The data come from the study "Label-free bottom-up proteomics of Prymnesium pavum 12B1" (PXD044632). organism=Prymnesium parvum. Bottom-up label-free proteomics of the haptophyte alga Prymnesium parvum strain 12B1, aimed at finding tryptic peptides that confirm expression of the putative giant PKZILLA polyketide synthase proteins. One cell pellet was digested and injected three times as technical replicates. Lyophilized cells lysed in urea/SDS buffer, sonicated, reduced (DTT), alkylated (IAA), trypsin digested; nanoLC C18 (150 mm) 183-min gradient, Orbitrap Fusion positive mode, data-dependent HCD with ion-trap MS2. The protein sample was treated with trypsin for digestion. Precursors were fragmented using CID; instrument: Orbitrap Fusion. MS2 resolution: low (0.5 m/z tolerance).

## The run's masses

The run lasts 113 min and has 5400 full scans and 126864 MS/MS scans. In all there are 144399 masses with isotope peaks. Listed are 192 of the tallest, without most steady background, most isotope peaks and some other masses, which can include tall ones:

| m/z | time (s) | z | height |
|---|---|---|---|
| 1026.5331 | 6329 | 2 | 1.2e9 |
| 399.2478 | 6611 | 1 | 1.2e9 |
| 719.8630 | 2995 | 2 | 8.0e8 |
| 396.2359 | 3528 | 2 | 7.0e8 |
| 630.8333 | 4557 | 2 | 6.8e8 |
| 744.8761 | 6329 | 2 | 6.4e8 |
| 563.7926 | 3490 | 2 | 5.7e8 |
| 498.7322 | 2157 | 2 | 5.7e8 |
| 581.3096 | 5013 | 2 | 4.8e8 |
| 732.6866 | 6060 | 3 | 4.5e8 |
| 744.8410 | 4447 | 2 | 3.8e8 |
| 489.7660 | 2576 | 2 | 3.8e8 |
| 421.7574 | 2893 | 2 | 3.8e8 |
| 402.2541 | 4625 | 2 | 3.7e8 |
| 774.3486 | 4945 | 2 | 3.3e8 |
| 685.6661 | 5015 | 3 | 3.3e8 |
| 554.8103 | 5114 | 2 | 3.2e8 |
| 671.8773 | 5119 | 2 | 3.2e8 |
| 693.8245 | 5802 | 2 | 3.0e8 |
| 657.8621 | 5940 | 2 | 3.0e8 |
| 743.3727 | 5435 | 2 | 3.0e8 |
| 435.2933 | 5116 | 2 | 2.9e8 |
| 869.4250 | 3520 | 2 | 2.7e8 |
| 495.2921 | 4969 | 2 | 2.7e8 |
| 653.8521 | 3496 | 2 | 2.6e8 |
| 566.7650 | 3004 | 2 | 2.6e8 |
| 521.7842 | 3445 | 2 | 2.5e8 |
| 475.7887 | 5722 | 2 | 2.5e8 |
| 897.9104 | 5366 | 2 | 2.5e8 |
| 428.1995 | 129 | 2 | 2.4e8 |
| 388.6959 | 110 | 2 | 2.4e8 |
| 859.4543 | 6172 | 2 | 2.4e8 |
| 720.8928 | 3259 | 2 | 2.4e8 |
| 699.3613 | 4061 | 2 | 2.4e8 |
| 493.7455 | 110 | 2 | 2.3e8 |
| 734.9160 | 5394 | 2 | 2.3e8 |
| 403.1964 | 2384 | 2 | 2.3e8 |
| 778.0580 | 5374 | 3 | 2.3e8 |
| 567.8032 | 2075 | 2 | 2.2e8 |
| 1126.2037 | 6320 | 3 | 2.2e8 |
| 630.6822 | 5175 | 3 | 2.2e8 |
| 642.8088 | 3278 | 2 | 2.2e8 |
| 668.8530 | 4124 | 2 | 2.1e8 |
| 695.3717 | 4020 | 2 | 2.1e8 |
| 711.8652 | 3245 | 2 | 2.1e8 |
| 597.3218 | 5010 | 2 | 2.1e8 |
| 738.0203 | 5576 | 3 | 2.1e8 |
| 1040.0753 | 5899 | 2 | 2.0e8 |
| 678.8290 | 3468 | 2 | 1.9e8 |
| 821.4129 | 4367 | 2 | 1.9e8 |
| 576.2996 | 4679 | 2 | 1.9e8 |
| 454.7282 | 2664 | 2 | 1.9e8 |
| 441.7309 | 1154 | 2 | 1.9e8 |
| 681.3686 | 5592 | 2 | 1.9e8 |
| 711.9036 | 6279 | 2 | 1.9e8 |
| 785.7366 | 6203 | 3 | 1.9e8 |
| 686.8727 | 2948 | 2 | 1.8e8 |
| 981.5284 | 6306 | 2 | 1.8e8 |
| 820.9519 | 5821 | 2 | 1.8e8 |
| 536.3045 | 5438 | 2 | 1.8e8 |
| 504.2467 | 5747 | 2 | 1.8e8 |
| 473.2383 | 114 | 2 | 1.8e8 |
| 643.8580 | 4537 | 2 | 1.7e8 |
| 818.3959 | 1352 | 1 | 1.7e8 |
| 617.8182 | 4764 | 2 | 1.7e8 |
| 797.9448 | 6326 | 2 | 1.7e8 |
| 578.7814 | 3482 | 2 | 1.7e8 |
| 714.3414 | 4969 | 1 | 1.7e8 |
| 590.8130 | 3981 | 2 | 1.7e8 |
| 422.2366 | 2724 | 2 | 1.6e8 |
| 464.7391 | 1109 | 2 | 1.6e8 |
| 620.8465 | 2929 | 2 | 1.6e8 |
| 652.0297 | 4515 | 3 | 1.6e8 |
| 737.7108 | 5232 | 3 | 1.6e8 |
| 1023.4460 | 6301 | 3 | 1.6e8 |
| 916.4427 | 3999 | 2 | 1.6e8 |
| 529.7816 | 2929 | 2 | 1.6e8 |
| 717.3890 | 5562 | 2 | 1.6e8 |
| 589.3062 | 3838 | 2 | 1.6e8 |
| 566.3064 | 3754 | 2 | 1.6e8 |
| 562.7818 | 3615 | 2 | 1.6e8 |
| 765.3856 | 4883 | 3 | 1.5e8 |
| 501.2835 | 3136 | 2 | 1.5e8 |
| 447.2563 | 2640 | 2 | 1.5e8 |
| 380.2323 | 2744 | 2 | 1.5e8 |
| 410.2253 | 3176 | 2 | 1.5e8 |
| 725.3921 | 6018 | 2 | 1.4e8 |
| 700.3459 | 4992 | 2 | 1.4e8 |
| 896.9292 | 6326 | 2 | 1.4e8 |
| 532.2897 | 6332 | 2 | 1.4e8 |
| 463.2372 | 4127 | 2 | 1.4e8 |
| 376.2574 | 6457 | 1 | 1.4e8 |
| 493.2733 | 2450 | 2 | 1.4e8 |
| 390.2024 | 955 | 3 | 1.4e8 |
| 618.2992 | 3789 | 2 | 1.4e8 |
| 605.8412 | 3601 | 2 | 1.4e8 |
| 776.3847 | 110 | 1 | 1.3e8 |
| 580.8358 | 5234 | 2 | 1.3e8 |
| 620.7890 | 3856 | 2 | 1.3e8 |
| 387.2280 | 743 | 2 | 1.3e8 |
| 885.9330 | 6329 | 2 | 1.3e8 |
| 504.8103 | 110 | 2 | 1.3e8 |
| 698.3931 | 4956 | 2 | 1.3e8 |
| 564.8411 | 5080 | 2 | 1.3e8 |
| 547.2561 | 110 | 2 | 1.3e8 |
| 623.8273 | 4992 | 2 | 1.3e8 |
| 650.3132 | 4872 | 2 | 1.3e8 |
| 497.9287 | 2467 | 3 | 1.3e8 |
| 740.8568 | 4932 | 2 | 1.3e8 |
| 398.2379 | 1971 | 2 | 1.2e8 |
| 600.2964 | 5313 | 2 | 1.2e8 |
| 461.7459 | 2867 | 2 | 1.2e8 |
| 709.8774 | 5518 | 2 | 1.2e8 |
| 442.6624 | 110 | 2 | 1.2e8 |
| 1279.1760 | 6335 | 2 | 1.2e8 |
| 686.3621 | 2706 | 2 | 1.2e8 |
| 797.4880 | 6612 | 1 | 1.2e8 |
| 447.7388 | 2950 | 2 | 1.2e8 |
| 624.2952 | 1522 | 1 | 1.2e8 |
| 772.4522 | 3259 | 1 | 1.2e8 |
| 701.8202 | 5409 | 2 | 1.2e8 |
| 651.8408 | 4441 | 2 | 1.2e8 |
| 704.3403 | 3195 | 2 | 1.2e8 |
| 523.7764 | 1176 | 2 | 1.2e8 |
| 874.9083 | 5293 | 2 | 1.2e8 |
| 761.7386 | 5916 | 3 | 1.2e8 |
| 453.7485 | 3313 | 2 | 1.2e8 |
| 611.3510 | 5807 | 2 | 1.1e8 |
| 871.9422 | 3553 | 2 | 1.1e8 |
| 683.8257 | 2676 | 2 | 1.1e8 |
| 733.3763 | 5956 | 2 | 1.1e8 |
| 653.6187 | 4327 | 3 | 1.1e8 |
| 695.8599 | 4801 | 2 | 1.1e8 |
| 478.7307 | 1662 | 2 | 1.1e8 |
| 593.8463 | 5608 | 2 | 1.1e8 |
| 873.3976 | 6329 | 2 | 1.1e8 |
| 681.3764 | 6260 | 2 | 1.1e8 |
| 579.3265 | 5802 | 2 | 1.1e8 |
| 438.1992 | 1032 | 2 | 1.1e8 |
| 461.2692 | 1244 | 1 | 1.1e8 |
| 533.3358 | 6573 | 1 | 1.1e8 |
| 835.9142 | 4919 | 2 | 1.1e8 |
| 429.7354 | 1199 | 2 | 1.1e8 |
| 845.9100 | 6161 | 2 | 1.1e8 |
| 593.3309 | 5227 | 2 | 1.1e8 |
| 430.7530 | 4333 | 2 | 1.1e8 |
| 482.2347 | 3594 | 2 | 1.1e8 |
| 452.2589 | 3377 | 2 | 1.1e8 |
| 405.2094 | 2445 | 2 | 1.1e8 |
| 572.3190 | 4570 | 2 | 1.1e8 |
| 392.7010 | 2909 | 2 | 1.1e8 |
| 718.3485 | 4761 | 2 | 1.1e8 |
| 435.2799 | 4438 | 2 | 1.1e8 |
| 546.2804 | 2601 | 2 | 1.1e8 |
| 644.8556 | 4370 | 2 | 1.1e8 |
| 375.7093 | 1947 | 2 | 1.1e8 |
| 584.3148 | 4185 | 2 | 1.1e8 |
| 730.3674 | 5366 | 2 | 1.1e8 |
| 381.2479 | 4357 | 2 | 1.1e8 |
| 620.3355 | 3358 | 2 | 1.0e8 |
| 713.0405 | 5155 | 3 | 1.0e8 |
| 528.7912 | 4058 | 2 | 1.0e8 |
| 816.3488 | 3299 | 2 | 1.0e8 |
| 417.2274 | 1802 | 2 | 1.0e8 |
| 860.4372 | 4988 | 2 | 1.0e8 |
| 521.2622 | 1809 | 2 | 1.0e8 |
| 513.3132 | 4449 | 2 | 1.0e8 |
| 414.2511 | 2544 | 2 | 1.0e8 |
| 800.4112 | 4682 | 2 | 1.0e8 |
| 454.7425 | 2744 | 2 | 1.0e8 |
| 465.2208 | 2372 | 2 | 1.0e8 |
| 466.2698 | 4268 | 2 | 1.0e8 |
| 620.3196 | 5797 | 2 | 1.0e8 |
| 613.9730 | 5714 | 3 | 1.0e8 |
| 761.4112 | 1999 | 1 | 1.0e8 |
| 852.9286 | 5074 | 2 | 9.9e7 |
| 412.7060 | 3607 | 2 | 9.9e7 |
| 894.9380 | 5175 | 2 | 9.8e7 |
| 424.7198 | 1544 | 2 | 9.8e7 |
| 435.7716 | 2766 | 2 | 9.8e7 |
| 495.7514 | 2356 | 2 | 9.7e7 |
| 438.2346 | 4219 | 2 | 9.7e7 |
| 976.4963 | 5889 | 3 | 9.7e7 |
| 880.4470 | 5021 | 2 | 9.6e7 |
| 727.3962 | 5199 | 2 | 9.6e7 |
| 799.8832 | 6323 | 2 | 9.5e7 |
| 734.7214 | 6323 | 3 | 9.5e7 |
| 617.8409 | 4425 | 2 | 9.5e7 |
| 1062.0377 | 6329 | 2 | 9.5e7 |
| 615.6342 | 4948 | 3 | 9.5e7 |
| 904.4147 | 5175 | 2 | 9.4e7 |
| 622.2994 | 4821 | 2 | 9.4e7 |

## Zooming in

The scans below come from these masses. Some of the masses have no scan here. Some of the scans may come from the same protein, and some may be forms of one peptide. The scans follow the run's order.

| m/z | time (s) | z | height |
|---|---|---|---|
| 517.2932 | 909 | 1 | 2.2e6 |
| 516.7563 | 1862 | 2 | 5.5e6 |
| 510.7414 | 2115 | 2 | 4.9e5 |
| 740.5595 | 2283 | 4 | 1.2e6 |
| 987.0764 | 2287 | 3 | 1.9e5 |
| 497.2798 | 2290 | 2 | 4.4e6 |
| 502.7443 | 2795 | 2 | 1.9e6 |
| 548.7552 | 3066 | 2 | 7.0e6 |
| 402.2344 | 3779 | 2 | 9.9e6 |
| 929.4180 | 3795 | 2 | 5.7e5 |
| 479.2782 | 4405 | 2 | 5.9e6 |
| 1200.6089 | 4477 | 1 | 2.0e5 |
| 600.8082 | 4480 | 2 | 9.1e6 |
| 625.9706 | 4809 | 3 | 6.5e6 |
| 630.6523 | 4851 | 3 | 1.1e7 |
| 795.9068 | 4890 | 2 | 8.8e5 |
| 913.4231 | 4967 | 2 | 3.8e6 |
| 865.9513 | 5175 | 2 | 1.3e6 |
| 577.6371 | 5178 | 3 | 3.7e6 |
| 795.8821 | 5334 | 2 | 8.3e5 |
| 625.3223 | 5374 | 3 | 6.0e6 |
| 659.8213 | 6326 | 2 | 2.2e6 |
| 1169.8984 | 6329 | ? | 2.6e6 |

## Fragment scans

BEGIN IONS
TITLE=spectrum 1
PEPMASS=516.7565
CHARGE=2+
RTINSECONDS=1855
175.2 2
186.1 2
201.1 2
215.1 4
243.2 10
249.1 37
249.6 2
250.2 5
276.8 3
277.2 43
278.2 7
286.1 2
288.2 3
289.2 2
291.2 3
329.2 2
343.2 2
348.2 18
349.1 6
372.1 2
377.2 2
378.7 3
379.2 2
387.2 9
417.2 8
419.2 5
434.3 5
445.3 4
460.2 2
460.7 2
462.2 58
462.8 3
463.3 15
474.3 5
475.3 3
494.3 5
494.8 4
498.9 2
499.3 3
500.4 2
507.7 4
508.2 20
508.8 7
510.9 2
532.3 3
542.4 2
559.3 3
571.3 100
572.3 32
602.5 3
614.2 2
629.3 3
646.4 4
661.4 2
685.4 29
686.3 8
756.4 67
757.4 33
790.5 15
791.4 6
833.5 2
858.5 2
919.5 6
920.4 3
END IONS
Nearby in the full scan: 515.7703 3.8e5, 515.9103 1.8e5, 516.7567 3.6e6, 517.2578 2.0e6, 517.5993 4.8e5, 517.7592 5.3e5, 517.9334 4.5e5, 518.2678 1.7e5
Candidate peptides:
* LYANPSPDR [0.99]
Source protein: AAA domain-containing protein (AB1Y20_020639, A0AB34JVR8)
What each peak is: 175.2 -> y1, 249.1 -> a2, 277.2 -> b2, 286.1 -> y5 2+, 343.2 -> y6 2+, 348.2 -> b3, 378.7 -> y7 2+, 387.2 -> y3, 434.3 -> a4, 445.3 -> b4-NH3, 460.2 -> y8 2+, 462.2 -> b4, 474.3 -> y4, 559.3 -> b5, 571.3 -> y5, 572.3 -> y5 isotope, 629.3 -> b6-NH3, 646.4 -> b6, 685.4 -> y6, 686.3 -> y6 isotope, 756.4 -> y7, 757.4 -> y7 isotope, 858.5 -> b8, 919.5 -> y8, 920.4 -> y8 isotope

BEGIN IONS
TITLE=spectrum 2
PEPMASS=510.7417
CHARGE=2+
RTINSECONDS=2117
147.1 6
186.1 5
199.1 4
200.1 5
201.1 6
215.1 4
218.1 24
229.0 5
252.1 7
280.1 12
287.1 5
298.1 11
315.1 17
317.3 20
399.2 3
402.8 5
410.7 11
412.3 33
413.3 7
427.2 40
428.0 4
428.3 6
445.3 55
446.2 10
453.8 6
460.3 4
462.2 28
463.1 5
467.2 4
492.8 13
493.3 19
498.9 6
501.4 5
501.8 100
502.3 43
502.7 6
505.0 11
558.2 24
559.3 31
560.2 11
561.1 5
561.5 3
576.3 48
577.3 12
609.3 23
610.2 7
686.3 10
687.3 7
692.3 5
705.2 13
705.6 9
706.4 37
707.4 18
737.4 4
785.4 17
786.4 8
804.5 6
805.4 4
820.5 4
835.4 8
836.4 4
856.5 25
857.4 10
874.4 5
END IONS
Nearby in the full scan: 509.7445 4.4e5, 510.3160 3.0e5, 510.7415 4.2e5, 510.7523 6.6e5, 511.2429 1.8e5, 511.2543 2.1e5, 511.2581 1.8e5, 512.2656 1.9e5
Candidate peptides:
* GGAEFM[Oxidation]PPAK [0.99]
Source protein: AAA domain-containing protein (AB1Y20_020639, A0AB34JVR8)
What each peak is: 147.1 -> y1, 186.1 -> b3, 200.1 -> y2-H2O, 201.1 -> y2-NH3, 218.1 -> y2, 280.1 -> y5 2+, 287.1 -> a4, 298.1 -> y3-NH3 or b4-NH3, 315.1 -> b4 or y3, 412.3 -> y4, 413.3 -> y4 isotope, 453.8 -> y8 2+, 462.2 -> b5, 463.1 -> b5 isotope, 501.8 -> prec-H2O 2+, 559.3 -> y5, 560.2 -> y5 isotope, 609.3 -> b6, 610.2 -> b6 isotope, 706.4 -> y6, 707.4 -> y6 isotope, 785.4 -> b8-H2O, 786.4 -> b8-H2O isotope, 835.4 -> y7, 836.4 -> y7 isotope, 874.4 -> b9

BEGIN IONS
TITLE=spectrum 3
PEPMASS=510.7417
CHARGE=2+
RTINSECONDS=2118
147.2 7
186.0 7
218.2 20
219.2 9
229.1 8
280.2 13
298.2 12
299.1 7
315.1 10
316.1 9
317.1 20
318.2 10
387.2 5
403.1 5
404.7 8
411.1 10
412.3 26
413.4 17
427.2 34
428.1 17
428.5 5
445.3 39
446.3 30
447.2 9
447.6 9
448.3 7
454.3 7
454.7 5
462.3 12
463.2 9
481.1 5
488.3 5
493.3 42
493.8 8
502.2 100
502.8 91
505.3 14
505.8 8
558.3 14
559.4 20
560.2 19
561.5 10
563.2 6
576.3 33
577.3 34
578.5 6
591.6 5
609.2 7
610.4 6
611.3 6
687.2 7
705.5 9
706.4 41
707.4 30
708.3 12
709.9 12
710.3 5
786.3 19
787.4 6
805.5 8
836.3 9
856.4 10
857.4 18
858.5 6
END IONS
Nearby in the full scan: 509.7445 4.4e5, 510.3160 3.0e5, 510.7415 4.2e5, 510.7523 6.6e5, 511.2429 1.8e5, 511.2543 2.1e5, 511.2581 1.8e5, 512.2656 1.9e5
The same precursor as scan 2 and at about the same time. Recurring here: scan 2's b5, b6, y1, y2, y4, y5, y5 2+ and y6.
Candidate peptides:
* GGAEFM[Oxidation]PPAK [0.99]
Source protein: AAA domain-containing protein (AB1Y20_020639, A0AB34JVR8)
What each peak is: 147.2 -> y1, 186.0 -> b3, 218.2 -> y2, 280.2 -> y5 2+, 298.2 -> y3-NH3 or b4-NH3, 315.1 -> b4, 412.3 -> y4, 462.3 -> b5, 559.4 -> y5, 609.2 -> b6, 706.4 -> y6, 856.4 -> b9-H2O

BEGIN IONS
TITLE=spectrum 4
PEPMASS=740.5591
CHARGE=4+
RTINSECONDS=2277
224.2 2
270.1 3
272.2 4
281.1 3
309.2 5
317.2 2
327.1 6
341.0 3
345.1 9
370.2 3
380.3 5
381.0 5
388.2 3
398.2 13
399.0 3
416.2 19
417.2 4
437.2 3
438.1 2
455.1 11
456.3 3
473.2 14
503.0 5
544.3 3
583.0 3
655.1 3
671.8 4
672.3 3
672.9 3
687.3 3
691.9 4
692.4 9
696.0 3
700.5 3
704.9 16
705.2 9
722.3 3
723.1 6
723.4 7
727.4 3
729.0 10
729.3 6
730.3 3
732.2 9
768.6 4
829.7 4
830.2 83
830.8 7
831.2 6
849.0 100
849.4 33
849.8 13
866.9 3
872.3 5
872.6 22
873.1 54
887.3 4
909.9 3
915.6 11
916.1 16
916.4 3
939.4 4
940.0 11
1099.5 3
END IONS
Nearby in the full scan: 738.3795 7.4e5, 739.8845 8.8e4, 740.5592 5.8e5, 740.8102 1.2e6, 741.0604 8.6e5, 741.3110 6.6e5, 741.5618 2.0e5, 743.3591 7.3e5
Candidate peptides:
* GSAEAGPSTEPDDKC[Carbamidomethyl]DGGMTEADHGTPAAK [0.99]
Source protein: AAA domain-containing protein (AB1Y20_020639, A0AB34JVR8)
What each peak is: 272.2 -> y3-NH3, 327.1 -> b4-H2O, 345.1 -> b4, 398.2 -> b5-H2O, 399.0 -> b5-H2O isotope, 416.2 -> b5, 417.2 -> b5 isotope, 455.1 -> b6-H2O, 473.2 -> b6, 544.3 -> y6, 849.0 -> y25 3+, 872.6 -> y26 3+, 887.3 -> b10, 915.6 -> y27 3+, 1099.5 -> b12

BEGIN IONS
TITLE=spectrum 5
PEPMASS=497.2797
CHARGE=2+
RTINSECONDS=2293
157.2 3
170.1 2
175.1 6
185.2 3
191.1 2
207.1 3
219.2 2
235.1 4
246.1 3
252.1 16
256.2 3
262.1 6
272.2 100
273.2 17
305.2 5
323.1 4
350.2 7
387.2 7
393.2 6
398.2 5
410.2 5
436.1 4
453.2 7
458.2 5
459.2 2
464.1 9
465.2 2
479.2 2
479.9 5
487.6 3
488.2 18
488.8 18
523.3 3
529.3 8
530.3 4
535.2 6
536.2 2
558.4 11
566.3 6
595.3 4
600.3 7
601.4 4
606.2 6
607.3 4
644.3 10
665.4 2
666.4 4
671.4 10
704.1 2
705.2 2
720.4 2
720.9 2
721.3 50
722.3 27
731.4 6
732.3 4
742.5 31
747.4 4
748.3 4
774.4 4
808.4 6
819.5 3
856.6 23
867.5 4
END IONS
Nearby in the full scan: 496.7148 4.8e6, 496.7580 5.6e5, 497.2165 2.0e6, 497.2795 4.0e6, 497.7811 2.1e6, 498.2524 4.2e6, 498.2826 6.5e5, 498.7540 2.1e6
Candidate peptides:
* HNALGNLVR [0.99]
Source protein: AAA domain-containing protein (AB1Y20_020639, A0AB34JVR8)
What each peak is: 157.2 -> y1-H2O, 175.1 -> y1, 235.1 -> b2-NH3, 252.1 -> b2, 256.2 -> y2-H2O, 305.2 -> b3-H2O, 323.1 -> b3, 387.2 -> y3, 488.2 -> prec-H2O 2+, 558.4 -> y5, 671.4 -> y6, 720.4 -> b7, 742.5 -> y7, 819.5 -> b8, 856.6 -> y8

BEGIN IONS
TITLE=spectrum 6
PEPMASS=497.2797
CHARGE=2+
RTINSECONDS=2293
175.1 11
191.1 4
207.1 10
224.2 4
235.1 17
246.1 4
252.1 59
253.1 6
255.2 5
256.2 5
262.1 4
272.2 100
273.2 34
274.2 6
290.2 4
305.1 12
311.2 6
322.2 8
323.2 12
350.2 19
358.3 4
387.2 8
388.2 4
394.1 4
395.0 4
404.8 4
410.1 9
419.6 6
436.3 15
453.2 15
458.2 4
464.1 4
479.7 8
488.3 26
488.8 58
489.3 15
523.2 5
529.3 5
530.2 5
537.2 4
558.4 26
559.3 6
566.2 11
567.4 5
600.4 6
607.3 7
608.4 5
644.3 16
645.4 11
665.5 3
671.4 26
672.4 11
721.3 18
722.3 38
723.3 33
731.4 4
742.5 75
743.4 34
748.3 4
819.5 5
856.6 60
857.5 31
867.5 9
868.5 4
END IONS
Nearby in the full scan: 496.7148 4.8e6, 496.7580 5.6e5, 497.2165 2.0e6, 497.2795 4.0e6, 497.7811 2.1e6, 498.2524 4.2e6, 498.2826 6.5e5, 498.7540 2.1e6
Same precursor as scan 5 and at about the same time. The peaks in common include that scan's b3, b8, y1, y3, y5, y6, y7 and y8.
Candidate peptides:
* HNALGNLVR [0.99]
Source protein: AAA domain-containing protein (AB1Y20_020639, A0AB34JVR8)
What each peak is: 175.1 -> y1, 224.2 -> a2, 235.1 -> b2-NH3, 252.1 -> b2, 256.2 -> y2-H2O, 274.2 -> y2, 305.1 -> b3-H2O, 323.2 -> b3, 387.2 -> y3, 436.3 -> b4, 488.8 -> prec-H2O 2+, 558.4 -> y5, 559.3 -> y5 isotope, 607.3 -> b6, 671.4 -> y6, 672.4 -> y6 isotope, 742.5 -> y7, 743.4 -> y7 isotope, 819.5 -> b8, 856.6 -> y8, 857.5 -> y8 isotope

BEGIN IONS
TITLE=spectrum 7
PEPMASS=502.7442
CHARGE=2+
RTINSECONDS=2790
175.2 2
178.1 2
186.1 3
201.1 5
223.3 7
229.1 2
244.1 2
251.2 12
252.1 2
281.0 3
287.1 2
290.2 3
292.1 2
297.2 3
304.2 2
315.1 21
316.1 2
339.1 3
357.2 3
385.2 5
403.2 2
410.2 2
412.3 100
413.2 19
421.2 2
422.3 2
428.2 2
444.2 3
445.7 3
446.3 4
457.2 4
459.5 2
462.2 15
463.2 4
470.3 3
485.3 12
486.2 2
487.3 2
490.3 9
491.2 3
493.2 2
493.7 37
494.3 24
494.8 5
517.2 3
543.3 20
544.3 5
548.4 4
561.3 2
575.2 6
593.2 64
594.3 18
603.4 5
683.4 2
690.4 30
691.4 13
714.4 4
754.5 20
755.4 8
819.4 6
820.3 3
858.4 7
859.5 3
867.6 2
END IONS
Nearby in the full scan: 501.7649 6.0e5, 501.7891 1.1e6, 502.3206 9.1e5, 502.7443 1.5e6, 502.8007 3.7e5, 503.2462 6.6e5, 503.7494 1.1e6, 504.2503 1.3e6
Compared with scan 2, the neutral mass is about 16.00 Da lighter. Shared peaks include scan 2's b3, b5 and y4. Moved by the same mass: that scan's b6 to 593.2, b9 to 858.4, y5 to 543.3, y6 to 690.4, y7 to 819.4.
Candidate peptides:
* GGAEFMPPAK [0.99]
Source protein: AAA domain-containing protein (AB1Y20_020639, A0AB34JVR8)
What each peak is: 186.1 -> b3, 315.1 -> b4, 410.2 -> y7 2+, 412.3 -> y4, 413.2 -> y4 isotope, 444.2 -> b5-H2O, 462.2 -> b5, 463.2 -> b5 isotope, 493.7 -> prec-H2O 2+, 543.3 -> y5, 544.3 -> y5 isotope, 575.2 -> b6-H2O, 593.2 -> b6, 594.3 -> b6 isotope, 690.4 -> y6, 691.4 -> y6 isotope, 819.4 -> y7, 820.3 -> y7 isotope, 858.4 -> b9, 859.5 -> b9 isotope

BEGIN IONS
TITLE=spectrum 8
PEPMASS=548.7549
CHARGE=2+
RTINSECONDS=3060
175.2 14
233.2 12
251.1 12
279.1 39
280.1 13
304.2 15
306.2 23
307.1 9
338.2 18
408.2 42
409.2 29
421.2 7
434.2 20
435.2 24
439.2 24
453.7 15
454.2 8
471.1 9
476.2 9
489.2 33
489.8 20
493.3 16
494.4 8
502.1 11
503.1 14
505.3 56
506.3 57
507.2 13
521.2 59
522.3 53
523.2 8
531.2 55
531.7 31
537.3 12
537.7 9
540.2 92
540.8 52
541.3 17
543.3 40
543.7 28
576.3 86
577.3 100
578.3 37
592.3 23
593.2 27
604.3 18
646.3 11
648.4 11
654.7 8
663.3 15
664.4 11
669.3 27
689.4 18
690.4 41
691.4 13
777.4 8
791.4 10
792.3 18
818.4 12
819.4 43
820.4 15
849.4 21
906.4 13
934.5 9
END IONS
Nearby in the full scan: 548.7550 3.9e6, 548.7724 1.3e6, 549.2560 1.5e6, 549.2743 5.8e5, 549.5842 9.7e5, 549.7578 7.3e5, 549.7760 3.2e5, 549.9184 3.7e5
Candidate peptides:
* YDEIAAQMR [0.99]
Source protein: AAA domain-containing protein (AB1Y20_020639, A0AB34JVR8)
What each peak is: 175.2 -> y1, 251.1 -> a2, 279.1 -> b2, 306.2 -> y2, 408.2 -> b3, 434.2 -> y3, 493.3 -> a4, 503.1 -> b4-H2O, 505.3 -> y4, 521.2 -> b4, 540.2 -> prec-H2O 2+, 576.3 -> y5, 592.3 -> b5, 663.3 -> b6, 689.4 -> y6, 791.4 -> b7, 818.4 -> y7

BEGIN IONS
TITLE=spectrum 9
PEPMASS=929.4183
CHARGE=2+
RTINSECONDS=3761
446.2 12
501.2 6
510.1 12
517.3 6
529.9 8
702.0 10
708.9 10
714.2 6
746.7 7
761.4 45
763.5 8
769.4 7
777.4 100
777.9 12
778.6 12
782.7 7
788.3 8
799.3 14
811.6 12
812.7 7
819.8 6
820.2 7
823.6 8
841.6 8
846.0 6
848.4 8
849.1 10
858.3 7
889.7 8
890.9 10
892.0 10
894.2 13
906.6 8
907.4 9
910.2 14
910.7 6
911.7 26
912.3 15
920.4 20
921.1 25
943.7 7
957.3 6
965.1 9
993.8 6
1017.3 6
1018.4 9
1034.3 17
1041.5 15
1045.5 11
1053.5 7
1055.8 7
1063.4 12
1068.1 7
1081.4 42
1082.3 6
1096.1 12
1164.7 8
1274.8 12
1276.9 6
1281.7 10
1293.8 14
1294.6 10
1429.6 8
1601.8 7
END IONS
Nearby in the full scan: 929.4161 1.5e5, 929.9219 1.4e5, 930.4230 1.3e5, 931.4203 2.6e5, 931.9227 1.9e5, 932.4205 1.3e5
Candidate peptides:
* LM[Oxidation]SESMETGVPAVSM[Oxidation]TR [0.80]
* LMSESM[Oxidation]ETGVPAVSM[Oxidation]TR [0.10]
Source protein: AAA domain-containing protein (AB1Y20_020639, A0AB34JVR8)
What each peak is, taking the likeliest candidate: 510.1 -> y4, 777.4 -> y7, 799.3 -> y15 2+, 858.3 -> y8-H2O, 907.4 -> b8-H2O, 920.4 -> prec-H2O 2+, 1017.3 -> y10-NH3, 1034.3 -> y10, 1053.5 -> a10, 1063.4 -> b10-H2O, 1081.4 -> b10, 1082.3 -> b10 isotope

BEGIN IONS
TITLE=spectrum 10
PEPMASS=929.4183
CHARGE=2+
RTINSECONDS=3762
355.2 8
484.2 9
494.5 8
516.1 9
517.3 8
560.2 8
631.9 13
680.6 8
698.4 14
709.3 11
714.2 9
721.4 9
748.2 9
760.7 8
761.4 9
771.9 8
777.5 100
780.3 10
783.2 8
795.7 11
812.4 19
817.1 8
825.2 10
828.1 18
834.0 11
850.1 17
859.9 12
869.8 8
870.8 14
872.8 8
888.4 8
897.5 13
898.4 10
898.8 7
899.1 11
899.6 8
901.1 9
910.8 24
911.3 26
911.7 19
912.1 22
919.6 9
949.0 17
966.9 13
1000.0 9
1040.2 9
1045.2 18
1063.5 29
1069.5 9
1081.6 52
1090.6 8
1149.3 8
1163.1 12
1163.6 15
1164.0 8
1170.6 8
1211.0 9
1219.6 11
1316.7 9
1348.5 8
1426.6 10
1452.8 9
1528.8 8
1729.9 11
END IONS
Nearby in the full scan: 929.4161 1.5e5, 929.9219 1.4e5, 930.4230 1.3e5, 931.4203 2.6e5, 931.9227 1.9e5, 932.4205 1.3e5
Candidate peptides:
* LMSESM[Oxidation]ETGVPAVSM[Oxidation]TR [0.60]
* LM[Oxidation]SESMETGVPAVSM[Oxidation]TR [0.25]
Source protein: AAA domain-containing protein (AB1Y20_020639, A0AB34JVR8)
What each peak is, taking the likeliest candidate: 680.6 -> y6, 777.5 -> y7, 1063.5 -> b10-H2O, 1081.6 -> b10, 1163.6 -> y11, 1348.5 -> b13

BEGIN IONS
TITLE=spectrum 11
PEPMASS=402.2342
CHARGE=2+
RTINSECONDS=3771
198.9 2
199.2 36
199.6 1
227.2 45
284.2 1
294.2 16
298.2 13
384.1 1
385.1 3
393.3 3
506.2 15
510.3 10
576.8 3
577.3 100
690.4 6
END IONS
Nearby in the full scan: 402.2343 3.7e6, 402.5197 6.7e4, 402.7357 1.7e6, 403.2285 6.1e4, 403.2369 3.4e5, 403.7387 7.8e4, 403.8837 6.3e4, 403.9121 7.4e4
Candidate peptides:
* LLAPDFK [0.80]
Source protein: AAA domain-containing protein (AB1Y20_020639, A0AB34JVR8), if the peptide is right
What each peak is: 199.2 -> a2, 227.2 -> b2, 294.2 -> y2, 298.2 -> b3, 393.3 -> prec-H2O 2+, 506.2 -> y4, 510.3 -> b5, 577.3 -> y5, 690.4 -> y6

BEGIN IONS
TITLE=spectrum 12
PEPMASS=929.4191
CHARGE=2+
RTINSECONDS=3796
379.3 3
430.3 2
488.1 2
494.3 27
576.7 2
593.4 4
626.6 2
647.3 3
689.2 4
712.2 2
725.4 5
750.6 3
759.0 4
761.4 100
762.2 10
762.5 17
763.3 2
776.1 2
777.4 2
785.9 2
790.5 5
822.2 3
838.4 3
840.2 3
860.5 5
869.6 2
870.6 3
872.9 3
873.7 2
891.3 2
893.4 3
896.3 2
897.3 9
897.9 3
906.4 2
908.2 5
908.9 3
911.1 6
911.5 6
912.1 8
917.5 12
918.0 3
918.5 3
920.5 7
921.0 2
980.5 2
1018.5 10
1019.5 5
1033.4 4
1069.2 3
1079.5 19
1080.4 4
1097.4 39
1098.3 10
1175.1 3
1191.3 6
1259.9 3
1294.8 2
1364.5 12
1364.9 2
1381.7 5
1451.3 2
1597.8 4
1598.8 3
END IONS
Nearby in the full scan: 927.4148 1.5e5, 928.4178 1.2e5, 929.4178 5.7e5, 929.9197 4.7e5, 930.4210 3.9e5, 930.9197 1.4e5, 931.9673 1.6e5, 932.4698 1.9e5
Candidate peptides:
* LM[Oxidation]SESM[Oxidation]ETGVPAVSMTR [0.99]
Source protein: AAA domain-containing protein (AB1Y20_020639, A0AB34JVR8)
What each peak is: 494.3 -> y4, 593.4 -> y5, 647.3 -> y6-NH3, 761.4 -> y7, 840.2 -> b7, 860.5 -> y8, 872.9 -> y16 2+, 917.5 -> y9, 920.5 -> prec-H2O 2+, 980.5 -> b9-H2O, 1018.5 -> y10, 1019.5 -> y10 isotope, 1079.5 -> b10-H2O, 1080.4 -> b10-H2O isotope, 1097.4 -> b10, 1098.3 -> b10 isotope, 1364.5 -> b13, 1381.7 -> y13, 1597.8 -> y15, 1598.8 -> y15 isotope

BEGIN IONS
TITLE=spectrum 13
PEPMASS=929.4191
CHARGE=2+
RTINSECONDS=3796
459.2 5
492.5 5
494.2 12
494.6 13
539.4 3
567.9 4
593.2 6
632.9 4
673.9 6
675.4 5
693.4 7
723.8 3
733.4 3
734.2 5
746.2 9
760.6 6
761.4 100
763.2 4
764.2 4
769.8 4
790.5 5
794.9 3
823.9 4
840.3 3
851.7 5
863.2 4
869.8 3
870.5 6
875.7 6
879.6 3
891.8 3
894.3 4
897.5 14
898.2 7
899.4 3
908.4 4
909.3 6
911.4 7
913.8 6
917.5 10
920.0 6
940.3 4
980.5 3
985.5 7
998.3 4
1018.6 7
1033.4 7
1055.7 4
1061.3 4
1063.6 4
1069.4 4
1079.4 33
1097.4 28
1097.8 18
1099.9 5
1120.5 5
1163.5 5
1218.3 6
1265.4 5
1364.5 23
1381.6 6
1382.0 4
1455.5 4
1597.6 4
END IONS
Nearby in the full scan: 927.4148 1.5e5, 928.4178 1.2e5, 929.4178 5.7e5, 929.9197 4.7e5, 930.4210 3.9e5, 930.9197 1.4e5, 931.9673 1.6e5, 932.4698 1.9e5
The same precursor as scan 12 and at about the same time. Shared peaks include that scan's b13, y4, y5, y7, y9, y10, y13 and y15.
Candidate peptides:
* LM[Oxidation]SESM[Oxidation]ETGVPAVSMTR [0.99]
Source protein: AAA domain-containing protein (AB1Y20_020639, A0AB34JVR8)
What each peak is: 459.2 -> b4-H2O, 494.6 -> y4, 593.2 -> y5, 693.4 -> b6-H2O, 761.4 -> y7, 840.3 -> b7, 917.5 -> y9, 980.5 -> b9-H2O, 998.3 -> b9, 1018.6 -> y10, 1069.4 -> a10, 1079.4 -> b10-H2O, 1097.4 -> b10, 1265.4 -> b12, 1364.5 -> b13, 1381.6 -> y13, 1597.6 -> y15

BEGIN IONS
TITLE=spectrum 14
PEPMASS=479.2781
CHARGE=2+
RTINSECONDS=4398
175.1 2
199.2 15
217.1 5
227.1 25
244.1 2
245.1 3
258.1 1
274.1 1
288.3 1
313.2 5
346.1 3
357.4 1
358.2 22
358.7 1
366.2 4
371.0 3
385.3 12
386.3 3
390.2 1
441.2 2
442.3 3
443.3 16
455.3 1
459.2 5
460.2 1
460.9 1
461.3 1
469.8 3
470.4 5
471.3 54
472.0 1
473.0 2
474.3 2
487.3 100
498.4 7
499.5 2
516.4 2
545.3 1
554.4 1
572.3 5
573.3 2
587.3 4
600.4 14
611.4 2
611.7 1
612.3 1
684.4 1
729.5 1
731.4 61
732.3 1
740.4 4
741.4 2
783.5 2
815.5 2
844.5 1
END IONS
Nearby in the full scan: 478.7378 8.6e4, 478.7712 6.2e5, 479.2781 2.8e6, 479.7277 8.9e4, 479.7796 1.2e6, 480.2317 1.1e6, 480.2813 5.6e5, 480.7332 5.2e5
Candidate peptides:
* LLMIPGSAR [0.99]
Source protein: AAA domain-containing protein (AB1Y20_020639, A0AB34JVR8)
What each peak is: 199.2 -> a2, 227.1 -> b2, 358.2 -> b3, 366.2 -> y7 2+, 443.3 -> a4, 471.3 -> b4, 487.3 -> y5, 600.4 -> y6, 731.4 -> y7, 732.3 -> y7 isotope

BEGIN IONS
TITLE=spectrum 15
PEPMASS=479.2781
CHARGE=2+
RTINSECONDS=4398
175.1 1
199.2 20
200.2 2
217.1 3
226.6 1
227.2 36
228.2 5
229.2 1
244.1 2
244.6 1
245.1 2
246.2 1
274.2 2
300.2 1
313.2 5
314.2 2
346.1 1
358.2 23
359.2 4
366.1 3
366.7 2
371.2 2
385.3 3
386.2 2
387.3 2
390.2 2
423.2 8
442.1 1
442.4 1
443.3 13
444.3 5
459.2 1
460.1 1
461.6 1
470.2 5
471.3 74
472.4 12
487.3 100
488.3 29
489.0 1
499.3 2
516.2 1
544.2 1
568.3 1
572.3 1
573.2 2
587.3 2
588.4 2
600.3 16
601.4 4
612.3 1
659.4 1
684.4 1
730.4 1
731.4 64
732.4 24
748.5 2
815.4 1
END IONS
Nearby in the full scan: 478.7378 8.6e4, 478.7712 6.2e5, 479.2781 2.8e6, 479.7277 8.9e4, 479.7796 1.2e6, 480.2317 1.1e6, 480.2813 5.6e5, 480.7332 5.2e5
Same precursor as scan 14 and at about the same time. Recurring here: that scan's b2, b3, b4, y5, y6, y7 and y7 2+.
Candidate peptides:
* LLMIPGSAR [0.99]
Source protein: AAA domain-containing protein (AB1Y20_020639, A0AB34JVR8)
What each peak is: 199.2 -> a2, 227.2 -> b2, 244.1 -> y5 2+, 358.2 -> b3, 359.2 -> b3 isotope, 366.1 -> y7 2+, 443.3 -> a4, 471.3 -> b4, 472.4 -> b4 isotope, 487.3 -> y5, 488.3 -> y5 isotope, 600.3 -> y6, 601.4 -> y6 isotope, 731.4 -> y7, 732.4 -> y7 isotope

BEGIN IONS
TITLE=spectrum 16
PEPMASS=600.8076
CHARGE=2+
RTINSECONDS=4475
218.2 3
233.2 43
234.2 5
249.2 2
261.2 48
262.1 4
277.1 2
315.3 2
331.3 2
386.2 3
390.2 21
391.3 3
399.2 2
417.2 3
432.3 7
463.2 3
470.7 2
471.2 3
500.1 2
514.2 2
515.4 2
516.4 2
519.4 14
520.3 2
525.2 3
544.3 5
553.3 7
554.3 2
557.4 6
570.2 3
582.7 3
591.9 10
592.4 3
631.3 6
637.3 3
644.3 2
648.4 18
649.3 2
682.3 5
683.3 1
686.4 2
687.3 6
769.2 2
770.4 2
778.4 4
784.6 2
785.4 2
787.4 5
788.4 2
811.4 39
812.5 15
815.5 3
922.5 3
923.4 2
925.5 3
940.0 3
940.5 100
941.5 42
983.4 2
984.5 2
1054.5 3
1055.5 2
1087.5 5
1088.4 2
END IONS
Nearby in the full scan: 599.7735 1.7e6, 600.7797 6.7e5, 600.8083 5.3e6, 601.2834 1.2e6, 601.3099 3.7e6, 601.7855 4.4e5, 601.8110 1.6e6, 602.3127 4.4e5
Candidate peptides:
* LFEYESTLAK [0.99]
Source protein: AAA domain-containing protein (AB1Y20_020639, A0AB34JVR8)
What each peak is: 218.2 -> y2, 233.2 -> a2, 261.2 -> b2, 331.3 -> y3, 390.2 -> b3, 391.3 -> b3 isotope, 432.3 -> y4, 519.4 -> y5, 520.3 -> y5 isotope, 544.3 -> y9 2+, 553.3 -> b4, 554.3 -> b4 isotope, 591.9 -> prec-H2O 2+, 631.3 -> y6-NH3, 648.4 -> y6, 649.3 -> y6 isotope, 682.3 -> b5, 683.3 -> b5 isotope, 769.2 -> b6, 811.4 -> y7, 812.5 -> y7 isotope, 922.5 -> y8-H2O, 940.5 -> y8, 941.5 -> y8 isotope, 983.4 -> b8, 1054.5 -> b9, 1055.5 -> b9 isotope, 1087.5 -> y9, 1088.4 -> y9 isotope

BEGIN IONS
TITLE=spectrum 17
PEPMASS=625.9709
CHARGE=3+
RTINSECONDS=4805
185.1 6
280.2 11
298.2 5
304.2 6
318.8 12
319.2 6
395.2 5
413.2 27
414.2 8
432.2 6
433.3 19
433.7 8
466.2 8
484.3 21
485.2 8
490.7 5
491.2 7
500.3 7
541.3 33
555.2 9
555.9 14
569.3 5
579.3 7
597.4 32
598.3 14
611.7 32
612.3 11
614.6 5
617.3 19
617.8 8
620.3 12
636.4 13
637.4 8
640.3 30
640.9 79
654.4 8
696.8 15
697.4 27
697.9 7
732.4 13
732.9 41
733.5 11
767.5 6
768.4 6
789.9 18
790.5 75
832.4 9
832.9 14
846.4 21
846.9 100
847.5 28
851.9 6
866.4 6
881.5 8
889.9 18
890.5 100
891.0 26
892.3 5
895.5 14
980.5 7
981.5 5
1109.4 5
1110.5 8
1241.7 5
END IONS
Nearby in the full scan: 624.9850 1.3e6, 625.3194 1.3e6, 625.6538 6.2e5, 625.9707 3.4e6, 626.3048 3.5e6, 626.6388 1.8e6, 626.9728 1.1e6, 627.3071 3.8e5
Candidate peptides:
* PSLDAIGIEDNDGFKER [0.99]
Source protein: AAA domain-containing protein (AB1Y20_020639, A0AB34JVR8)
What each peak is: 185.1 -> b2, 280.2 -> b3-H2O, 298.2 -> b3, 304.2 -> y2, 318.8 -> y5 2+, 395.2 -> b4-H2O, 413.2 -> b4, 432.2 -> y3, 433.3 -> y7 2+, 466.2 -> b5-H2O, 484.3 -> b5, 485.2 -> b5 isotope, 490.7 -> y8 2+, 555.2 -> y9 2+, 597.4 -> b6, 598.3 -> b6 isotope, 611.7 -> y10 2+, 620.3 -> prec-H2O 3+, 636.4 -> y5, 640.3 -> y11 2+ or b13-H2O 2+, 654.4 -> b7, 696.8 -> y12 2+, 732.4 -> y13 2+, 767.5 -> b8, 789.9 -> y14 2+, 846.9 -> y15 2+, 847.5 -> y7-H2O, 889.9 -> y16 2+, 980.5 -> y8, 981.5 -> y8 isotope, 1109.4 -> y9

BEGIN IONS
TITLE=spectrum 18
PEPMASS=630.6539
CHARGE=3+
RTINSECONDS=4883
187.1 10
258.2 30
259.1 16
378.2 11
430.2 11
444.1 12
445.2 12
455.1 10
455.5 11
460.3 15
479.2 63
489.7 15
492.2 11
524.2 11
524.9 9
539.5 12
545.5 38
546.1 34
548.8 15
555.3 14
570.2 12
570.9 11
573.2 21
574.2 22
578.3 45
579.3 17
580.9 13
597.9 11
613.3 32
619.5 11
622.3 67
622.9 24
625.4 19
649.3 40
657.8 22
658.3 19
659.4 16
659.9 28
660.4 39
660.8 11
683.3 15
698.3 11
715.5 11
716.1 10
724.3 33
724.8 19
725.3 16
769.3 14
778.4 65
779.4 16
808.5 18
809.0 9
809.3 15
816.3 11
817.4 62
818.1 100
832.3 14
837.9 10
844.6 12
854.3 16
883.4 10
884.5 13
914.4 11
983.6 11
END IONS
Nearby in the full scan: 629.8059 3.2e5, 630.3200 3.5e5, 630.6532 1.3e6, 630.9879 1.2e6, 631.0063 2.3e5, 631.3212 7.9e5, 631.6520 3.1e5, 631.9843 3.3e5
Candidate peptides:
* AWWEGTIKPQM[Oxidation]TAGGLK [0.90]
Source protein: AAA domain-containing protein (AB1Y20_020639, A0AB34JVR8)
What each peak is: 258.2 -> b2, 444.1 -> b3, 546.1 -> y6, 555.3 -> b4-H2O, 573.2 -> b4, 724.3 -> y14 2+, 778.4 -> b14-H2O 2+, 817.4 -> y15 2+, 844.6 -> b7

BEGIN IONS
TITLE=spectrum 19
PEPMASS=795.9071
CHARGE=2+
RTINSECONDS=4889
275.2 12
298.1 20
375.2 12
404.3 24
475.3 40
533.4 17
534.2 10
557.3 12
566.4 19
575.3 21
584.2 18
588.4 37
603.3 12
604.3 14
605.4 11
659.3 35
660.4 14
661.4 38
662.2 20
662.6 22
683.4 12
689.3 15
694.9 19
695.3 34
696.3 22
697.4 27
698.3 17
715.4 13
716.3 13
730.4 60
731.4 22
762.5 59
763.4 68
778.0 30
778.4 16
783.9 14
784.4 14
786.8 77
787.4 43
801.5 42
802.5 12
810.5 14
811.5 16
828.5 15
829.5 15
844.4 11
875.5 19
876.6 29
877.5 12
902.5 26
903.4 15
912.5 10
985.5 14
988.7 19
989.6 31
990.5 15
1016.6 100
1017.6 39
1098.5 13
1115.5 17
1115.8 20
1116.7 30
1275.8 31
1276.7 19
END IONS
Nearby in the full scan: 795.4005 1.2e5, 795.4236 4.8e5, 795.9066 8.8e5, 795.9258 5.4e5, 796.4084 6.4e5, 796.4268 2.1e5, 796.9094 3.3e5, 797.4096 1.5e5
Candidate peptides:
* TTLC[Carbamidomethyl]VNTAAALAEAGK [0.99]
Source protein: AAA domain-containing protein (AB1Y20_020639, A0AB34JVR8)
What each peak is: 275.2 -> y3, 404.3 -> y4, 475.3 -> y5, 557.3 -> b5-H2O, 575.3 -> b5, 588.4 -> y6, 659.3 -> y7, 660.4 -> y7 isotope, 661.4 -> a6, 689.3 -> b6, 695.3 -> y14 2+, 730.4 -> y8, 731.4 -> y8 isotope, 762.5 -> a7, 786.8 -> prec-H2O 2+, 801.5 -> y9, 802.5 -> y9 isotope, 844.4 -> b8-NH3, 902.5 -> y10, 903.4 -> y10 isotope, 985.5 -> b10-H2O, 1016.6 -> y11, 1017.6 -> y11 isotope, 1115.8 -> y12, 1116.7 -> b11, 1275.8 -> y13, 1276.7 -> y13 isotope

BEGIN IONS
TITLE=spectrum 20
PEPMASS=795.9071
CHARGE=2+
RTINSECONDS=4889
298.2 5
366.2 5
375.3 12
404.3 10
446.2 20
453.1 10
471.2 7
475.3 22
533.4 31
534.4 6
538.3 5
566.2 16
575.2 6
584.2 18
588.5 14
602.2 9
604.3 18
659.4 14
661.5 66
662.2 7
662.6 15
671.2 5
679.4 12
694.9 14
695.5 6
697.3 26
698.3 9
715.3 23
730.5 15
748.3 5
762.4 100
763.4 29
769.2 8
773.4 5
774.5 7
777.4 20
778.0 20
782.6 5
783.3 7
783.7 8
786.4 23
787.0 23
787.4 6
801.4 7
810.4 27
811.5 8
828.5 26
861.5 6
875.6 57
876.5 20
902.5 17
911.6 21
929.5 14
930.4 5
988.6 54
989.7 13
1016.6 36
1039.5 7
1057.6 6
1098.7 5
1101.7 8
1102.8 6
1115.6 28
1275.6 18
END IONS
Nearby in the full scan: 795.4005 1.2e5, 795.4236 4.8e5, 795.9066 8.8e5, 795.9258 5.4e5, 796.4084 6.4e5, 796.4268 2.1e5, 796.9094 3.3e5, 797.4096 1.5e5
Same precursor as scan 19 and at about the same time. The peaks in common include scan 19's y7, y8, y9, y10, y11, y12, y13 and y14 2+.
Candidate peptides:
* TTLC[Carbamidomethyl]VNTAAALAEAGK [0.99]
Source protein: AAA domain-containing protein (AB1Y20_020639, A0AB34JVR8)
What each peak is: 298.2 -> b3-H2O, 404.3 -> y4, 475.3 -> y5, 575.2 -> b5, 588.5 -> y6, 659.4 -> y7, 671.2 -> b6-H2O, 694.9 -> y14 2+, 730.5 -> y8, 762.4 -> a7, 773.4 -> b7-NH3, 787.0 -> prec-H2O 2+, 801.4 -> y9, 861.5 -> b8, 902.5 -> y10, 1016.6 -> y11, 1115.6 -> y12, 1275.6 -> y13

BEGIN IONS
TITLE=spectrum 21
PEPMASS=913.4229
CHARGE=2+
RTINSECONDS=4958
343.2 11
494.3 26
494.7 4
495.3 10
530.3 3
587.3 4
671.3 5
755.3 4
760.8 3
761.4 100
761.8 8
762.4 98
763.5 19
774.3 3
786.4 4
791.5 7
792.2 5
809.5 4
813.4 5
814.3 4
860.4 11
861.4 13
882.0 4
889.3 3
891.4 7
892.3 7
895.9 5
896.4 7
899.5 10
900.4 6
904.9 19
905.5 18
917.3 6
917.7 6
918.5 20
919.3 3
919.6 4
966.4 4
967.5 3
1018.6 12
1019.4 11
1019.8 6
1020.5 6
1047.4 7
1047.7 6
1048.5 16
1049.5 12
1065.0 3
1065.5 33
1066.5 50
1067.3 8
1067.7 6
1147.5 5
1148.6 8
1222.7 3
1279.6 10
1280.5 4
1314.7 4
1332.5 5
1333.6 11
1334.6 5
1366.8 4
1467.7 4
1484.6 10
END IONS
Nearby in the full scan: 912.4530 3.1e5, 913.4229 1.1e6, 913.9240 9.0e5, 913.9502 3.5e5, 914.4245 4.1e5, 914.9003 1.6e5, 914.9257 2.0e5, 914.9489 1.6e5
Compared with scan 12, this peptide measures about 31.99 Da lighter. Recurring here: that scan's y4, y7, y8 and y10. Shifted by that mass: scan 12's b10 to 1065.5.
Candidate peptides:
* LMSESMETGVPAVSMTR [0.90]
Source protein: AAA domain-containing protein (AB1Y20_020639, A0AB34JVR8)
What each peak is: 494.3 -> y4, 530.3 -> b5-H2O, 761.4 -> y7, 791.5 -> y15 2+, 860.4 -> y8, 891.4 -> b8-H2O, 899.5 -> y9-H2O, 966.4 -> b9, 1018.6 -> y10, 1047.4 -> b10-H2O, 1048.5 -> b10-NH3, 1049.5 -> b10-NH3 isotope, 1065.5 -> b10, 1147.5 -> y11, 1314.7 -> b13-H2O

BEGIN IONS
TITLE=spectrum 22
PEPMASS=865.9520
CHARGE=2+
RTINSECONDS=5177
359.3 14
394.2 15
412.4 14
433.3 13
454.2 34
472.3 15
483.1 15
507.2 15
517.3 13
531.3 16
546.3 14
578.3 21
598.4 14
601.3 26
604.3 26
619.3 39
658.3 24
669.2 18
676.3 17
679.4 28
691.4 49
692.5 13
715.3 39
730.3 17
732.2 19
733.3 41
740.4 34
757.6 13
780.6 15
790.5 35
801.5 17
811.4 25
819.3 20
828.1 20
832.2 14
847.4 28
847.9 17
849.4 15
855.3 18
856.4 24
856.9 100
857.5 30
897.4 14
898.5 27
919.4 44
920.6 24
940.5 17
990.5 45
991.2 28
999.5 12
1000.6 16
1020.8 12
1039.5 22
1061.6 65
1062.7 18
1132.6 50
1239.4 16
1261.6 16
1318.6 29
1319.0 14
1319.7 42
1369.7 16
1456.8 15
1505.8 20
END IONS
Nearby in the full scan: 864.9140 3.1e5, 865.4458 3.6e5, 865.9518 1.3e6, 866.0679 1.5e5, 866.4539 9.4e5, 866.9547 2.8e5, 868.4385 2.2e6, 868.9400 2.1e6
Candidate peptides:
* KPADAQSLTSWLASQK [0.99]
Source protein: AAA domain-containing protein (AB1Y20_020639, A0AB34JVR8)
What each peak is: 394.2 -> b4-H2O, 412.4 -> b4, 433.3 -> y4, 483.1 -> b5, 517.3 -> y9 2+, 546.3 -> y5, 732.2 -> y6, 801.5 -> y7-H2O, 811.4 -> b8, 819.3 -> y7, 856.9 -> prec-H2O 2+, 999.5 -> b10, 1319.7 -> y12, 1369.7 -> b13, 1456.8 -> b14, 1505.8 -> y14

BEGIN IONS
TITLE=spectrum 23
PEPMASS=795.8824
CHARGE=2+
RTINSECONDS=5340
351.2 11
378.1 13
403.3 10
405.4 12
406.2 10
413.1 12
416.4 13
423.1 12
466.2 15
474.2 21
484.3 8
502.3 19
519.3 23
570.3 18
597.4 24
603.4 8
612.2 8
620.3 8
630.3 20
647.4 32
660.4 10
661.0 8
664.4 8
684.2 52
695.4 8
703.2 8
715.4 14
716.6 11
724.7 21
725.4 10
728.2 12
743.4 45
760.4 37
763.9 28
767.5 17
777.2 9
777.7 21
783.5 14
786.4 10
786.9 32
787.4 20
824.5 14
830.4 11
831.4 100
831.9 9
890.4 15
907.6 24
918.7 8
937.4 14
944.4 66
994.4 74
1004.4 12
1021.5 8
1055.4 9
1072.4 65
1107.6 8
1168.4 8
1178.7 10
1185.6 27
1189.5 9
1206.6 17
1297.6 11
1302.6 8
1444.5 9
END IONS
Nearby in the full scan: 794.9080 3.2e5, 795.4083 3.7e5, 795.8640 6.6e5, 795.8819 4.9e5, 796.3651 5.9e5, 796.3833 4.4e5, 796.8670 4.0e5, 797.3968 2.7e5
Against scan 17, this peptide measures about 285.14 Da lighter. The peaks in common include that scan's b4, b5, b6 and b8. Moved by the same mass, divided by the ion's charge: scan 17's y5 to 351.2 (y3 here), y8 to 695.4 (y6 here), y9 to 824.5 (y7 here), y14 2+ to 647.4 (y12 2+ here).
Candidate peptides:
* PSLDAIGIEDNDGFK [0.99]
Source protein: AAA domain-containing protein (AB1Y20_020639, A0AB34JVR8)
What each peak is: 351.2 -> y3, 413.1 -> b4, 466.2 -> y4 or b5-H2O, 484.3 -> b5, 597.4 -> b6, 647.4 -> y12 2+, 695.4 -> y6, 767.5 -> b8, 786.9 -> prec-H2O 2+, 824.5 -> y7, 937.4 -> y8, 994.4 -> y9, 1178.7 -> y11, 1297.6 -> b13, 1444.5 -> b14

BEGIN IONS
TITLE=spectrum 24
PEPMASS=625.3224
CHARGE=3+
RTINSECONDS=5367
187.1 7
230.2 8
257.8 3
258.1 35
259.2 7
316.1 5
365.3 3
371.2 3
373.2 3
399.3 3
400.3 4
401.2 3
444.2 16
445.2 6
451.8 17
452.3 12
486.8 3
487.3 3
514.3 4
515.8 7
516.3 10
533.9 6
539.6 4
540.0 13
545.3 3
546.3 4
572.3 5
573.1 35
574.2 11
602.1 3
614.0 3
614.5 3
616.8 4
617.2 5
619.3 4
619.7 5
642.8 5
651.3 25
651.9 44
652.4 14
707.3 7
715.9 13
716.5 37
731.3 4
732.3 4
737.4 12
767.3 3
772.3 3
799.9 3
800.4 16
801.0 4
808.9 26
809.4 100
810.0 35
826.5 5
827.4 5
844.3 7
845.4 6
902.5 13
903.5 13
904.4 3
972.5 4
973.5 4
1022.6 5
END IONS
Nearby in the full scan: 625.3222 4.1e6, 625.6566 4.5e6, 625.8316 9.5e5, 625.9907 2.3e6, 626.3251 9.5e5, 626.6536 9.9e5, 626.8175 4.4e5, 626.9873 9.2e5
Against scan 18, this peptide measures about 15.99 Da lighter. Recurring here: scan 18's b2, b3, b4, b7 and y6. Shifted by that mass, divided by the ion's charge: that scan's y15 2+ to 808.9.
Candidate peptides:
* AWWEGTIKPQMTAGGLK [0.99]
Source protein: AAA domain-containing protein (AB1Y20_020639, A0AB34JVR8)
What each peak is: 230.2 -> a2, 258.1 -> b2, 444.2 -> b3, 451.8 -> y9 2+, 486.8 -> b8 2+, 515.8 -> y10 2+, 540.0 -> y15 3+, 546.3 -> y6, 573.1 -> b4, 574.2 -> b4 isotope, 651.9 -> y13 2+, 731.3 -> b6, 808.9 -> y15 2+, 826.5 -> b7-H2O, 844.3 -> b7, 902.5 -> y9, 972.5 -> b8

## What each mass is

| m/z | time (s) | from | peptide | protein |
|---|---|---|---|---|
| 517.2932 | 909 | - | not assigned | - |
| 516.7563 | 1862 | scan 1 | LYANPSPDR | AAA domain-containing protein (A0AB34JVR8) |
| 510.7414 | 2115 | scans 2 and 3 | GGAEFM[Oxidation]PPAK | AAA domain-containing protein (A0AB34JVR8) |
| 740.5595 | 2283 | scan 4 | GSAEAGPSTEPDDKC[Carbamidomethyl]DGGMTEADHGTPAAK | AAA domain-containing protein (A0AB34JVR8) |
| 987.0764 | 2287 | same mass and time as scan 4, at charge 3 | GSAEAGPSTEPDDKC[Carbamidomethyl]DGGMTEADHGTPAAK | AAA domain-containing protein (A0AB34JVR8) |
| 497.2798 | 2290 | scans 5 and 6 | HNALGNLVR | AAA domain-containing protein (A0AB34JVR8) |
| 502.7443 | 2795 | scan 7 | GGAEFMPPAK | AAA domain-containing protein (A0AB34JVR8) |
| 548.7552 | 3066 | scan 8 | YDEIAAQMR | AAA domain-containing protein (A0AB34JVR8) |
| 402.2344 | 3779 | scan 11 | LLAPDFK (uncertain) | AAA domain-containing protein (A0AB34JVR8), if the peptide is right |
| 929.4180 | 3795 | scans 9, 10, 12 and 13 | LM[Oxidation]SESM[Oxidation]ETGVPAVSMTR | AAA domain-containing protein (A0AB34JVR8) |
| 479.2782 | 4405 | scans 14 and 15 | LLMIPGSAR | AAA domain-containing protein (A0AB34JVR8) |
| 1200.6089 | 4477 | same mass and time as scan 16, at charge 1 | LFEYESTLAK | AAA domain-containing protein (A0AB34JVR8) |
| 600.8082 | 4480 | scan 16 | LFEYESTLAK | AAA domain-containing protein (A0AB34JVR8) |
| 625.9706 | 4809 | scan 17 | PSLDAIGIEDNDGFKER | AAA domain-containing protein (A0AB34JVR8) |
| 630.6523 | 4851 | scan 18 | AWWEGTIKPQM[Oxidation]TAGGLK | AAA domain-containing protein (A0AB34JVR8) |
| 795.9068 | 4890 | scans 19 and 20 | TTLC[Carbamidomethyl]VNTAAALAEAGK | AAA domain-containing protein (A0AB34JVR8) |
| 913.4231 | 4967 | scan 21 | LMSESMETGVPAVSMTR | AAA domain-containing protein (A0AB34JVR8) |
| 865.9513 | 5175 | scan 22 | KPADAQSLTSWLASQK | AAA domain-containing protein (A0AB34JVR8) |
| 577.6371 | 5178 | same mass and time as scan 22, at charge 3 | KPADAQSLTSWLASQK | AAA domain-containing protein (A0AB34JVR8) |
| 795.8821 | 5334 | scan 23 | PSLDAIGIEDNDGFK | AAA domain-containing protein (A0AB34JVR8) |
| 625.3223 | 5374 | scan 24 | AWWEGTIKPQMTAGGLK | AAA domain-containing protein (A0AB34JVR8) |
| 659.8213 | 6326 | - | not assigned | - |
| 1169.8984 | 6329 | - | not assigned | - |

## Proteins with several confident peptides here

- Scans 1, 2, 3, 4, 5, 6, 7, 8, 9, 10, 12, 13, 14, 15, 16, 17, 18, 19, 20, 21, 22, 23 and 24: 13 peptides of AAA domain-containing protein (AB1Y20_020639, A0AB34JVR8). These scans cover residues 2-27, 37-52, 69-84, 173-182, 195-213, 224-232, 304-312, 343-372 and 445-478 of its 511 residues. Scan 11 may belong here too.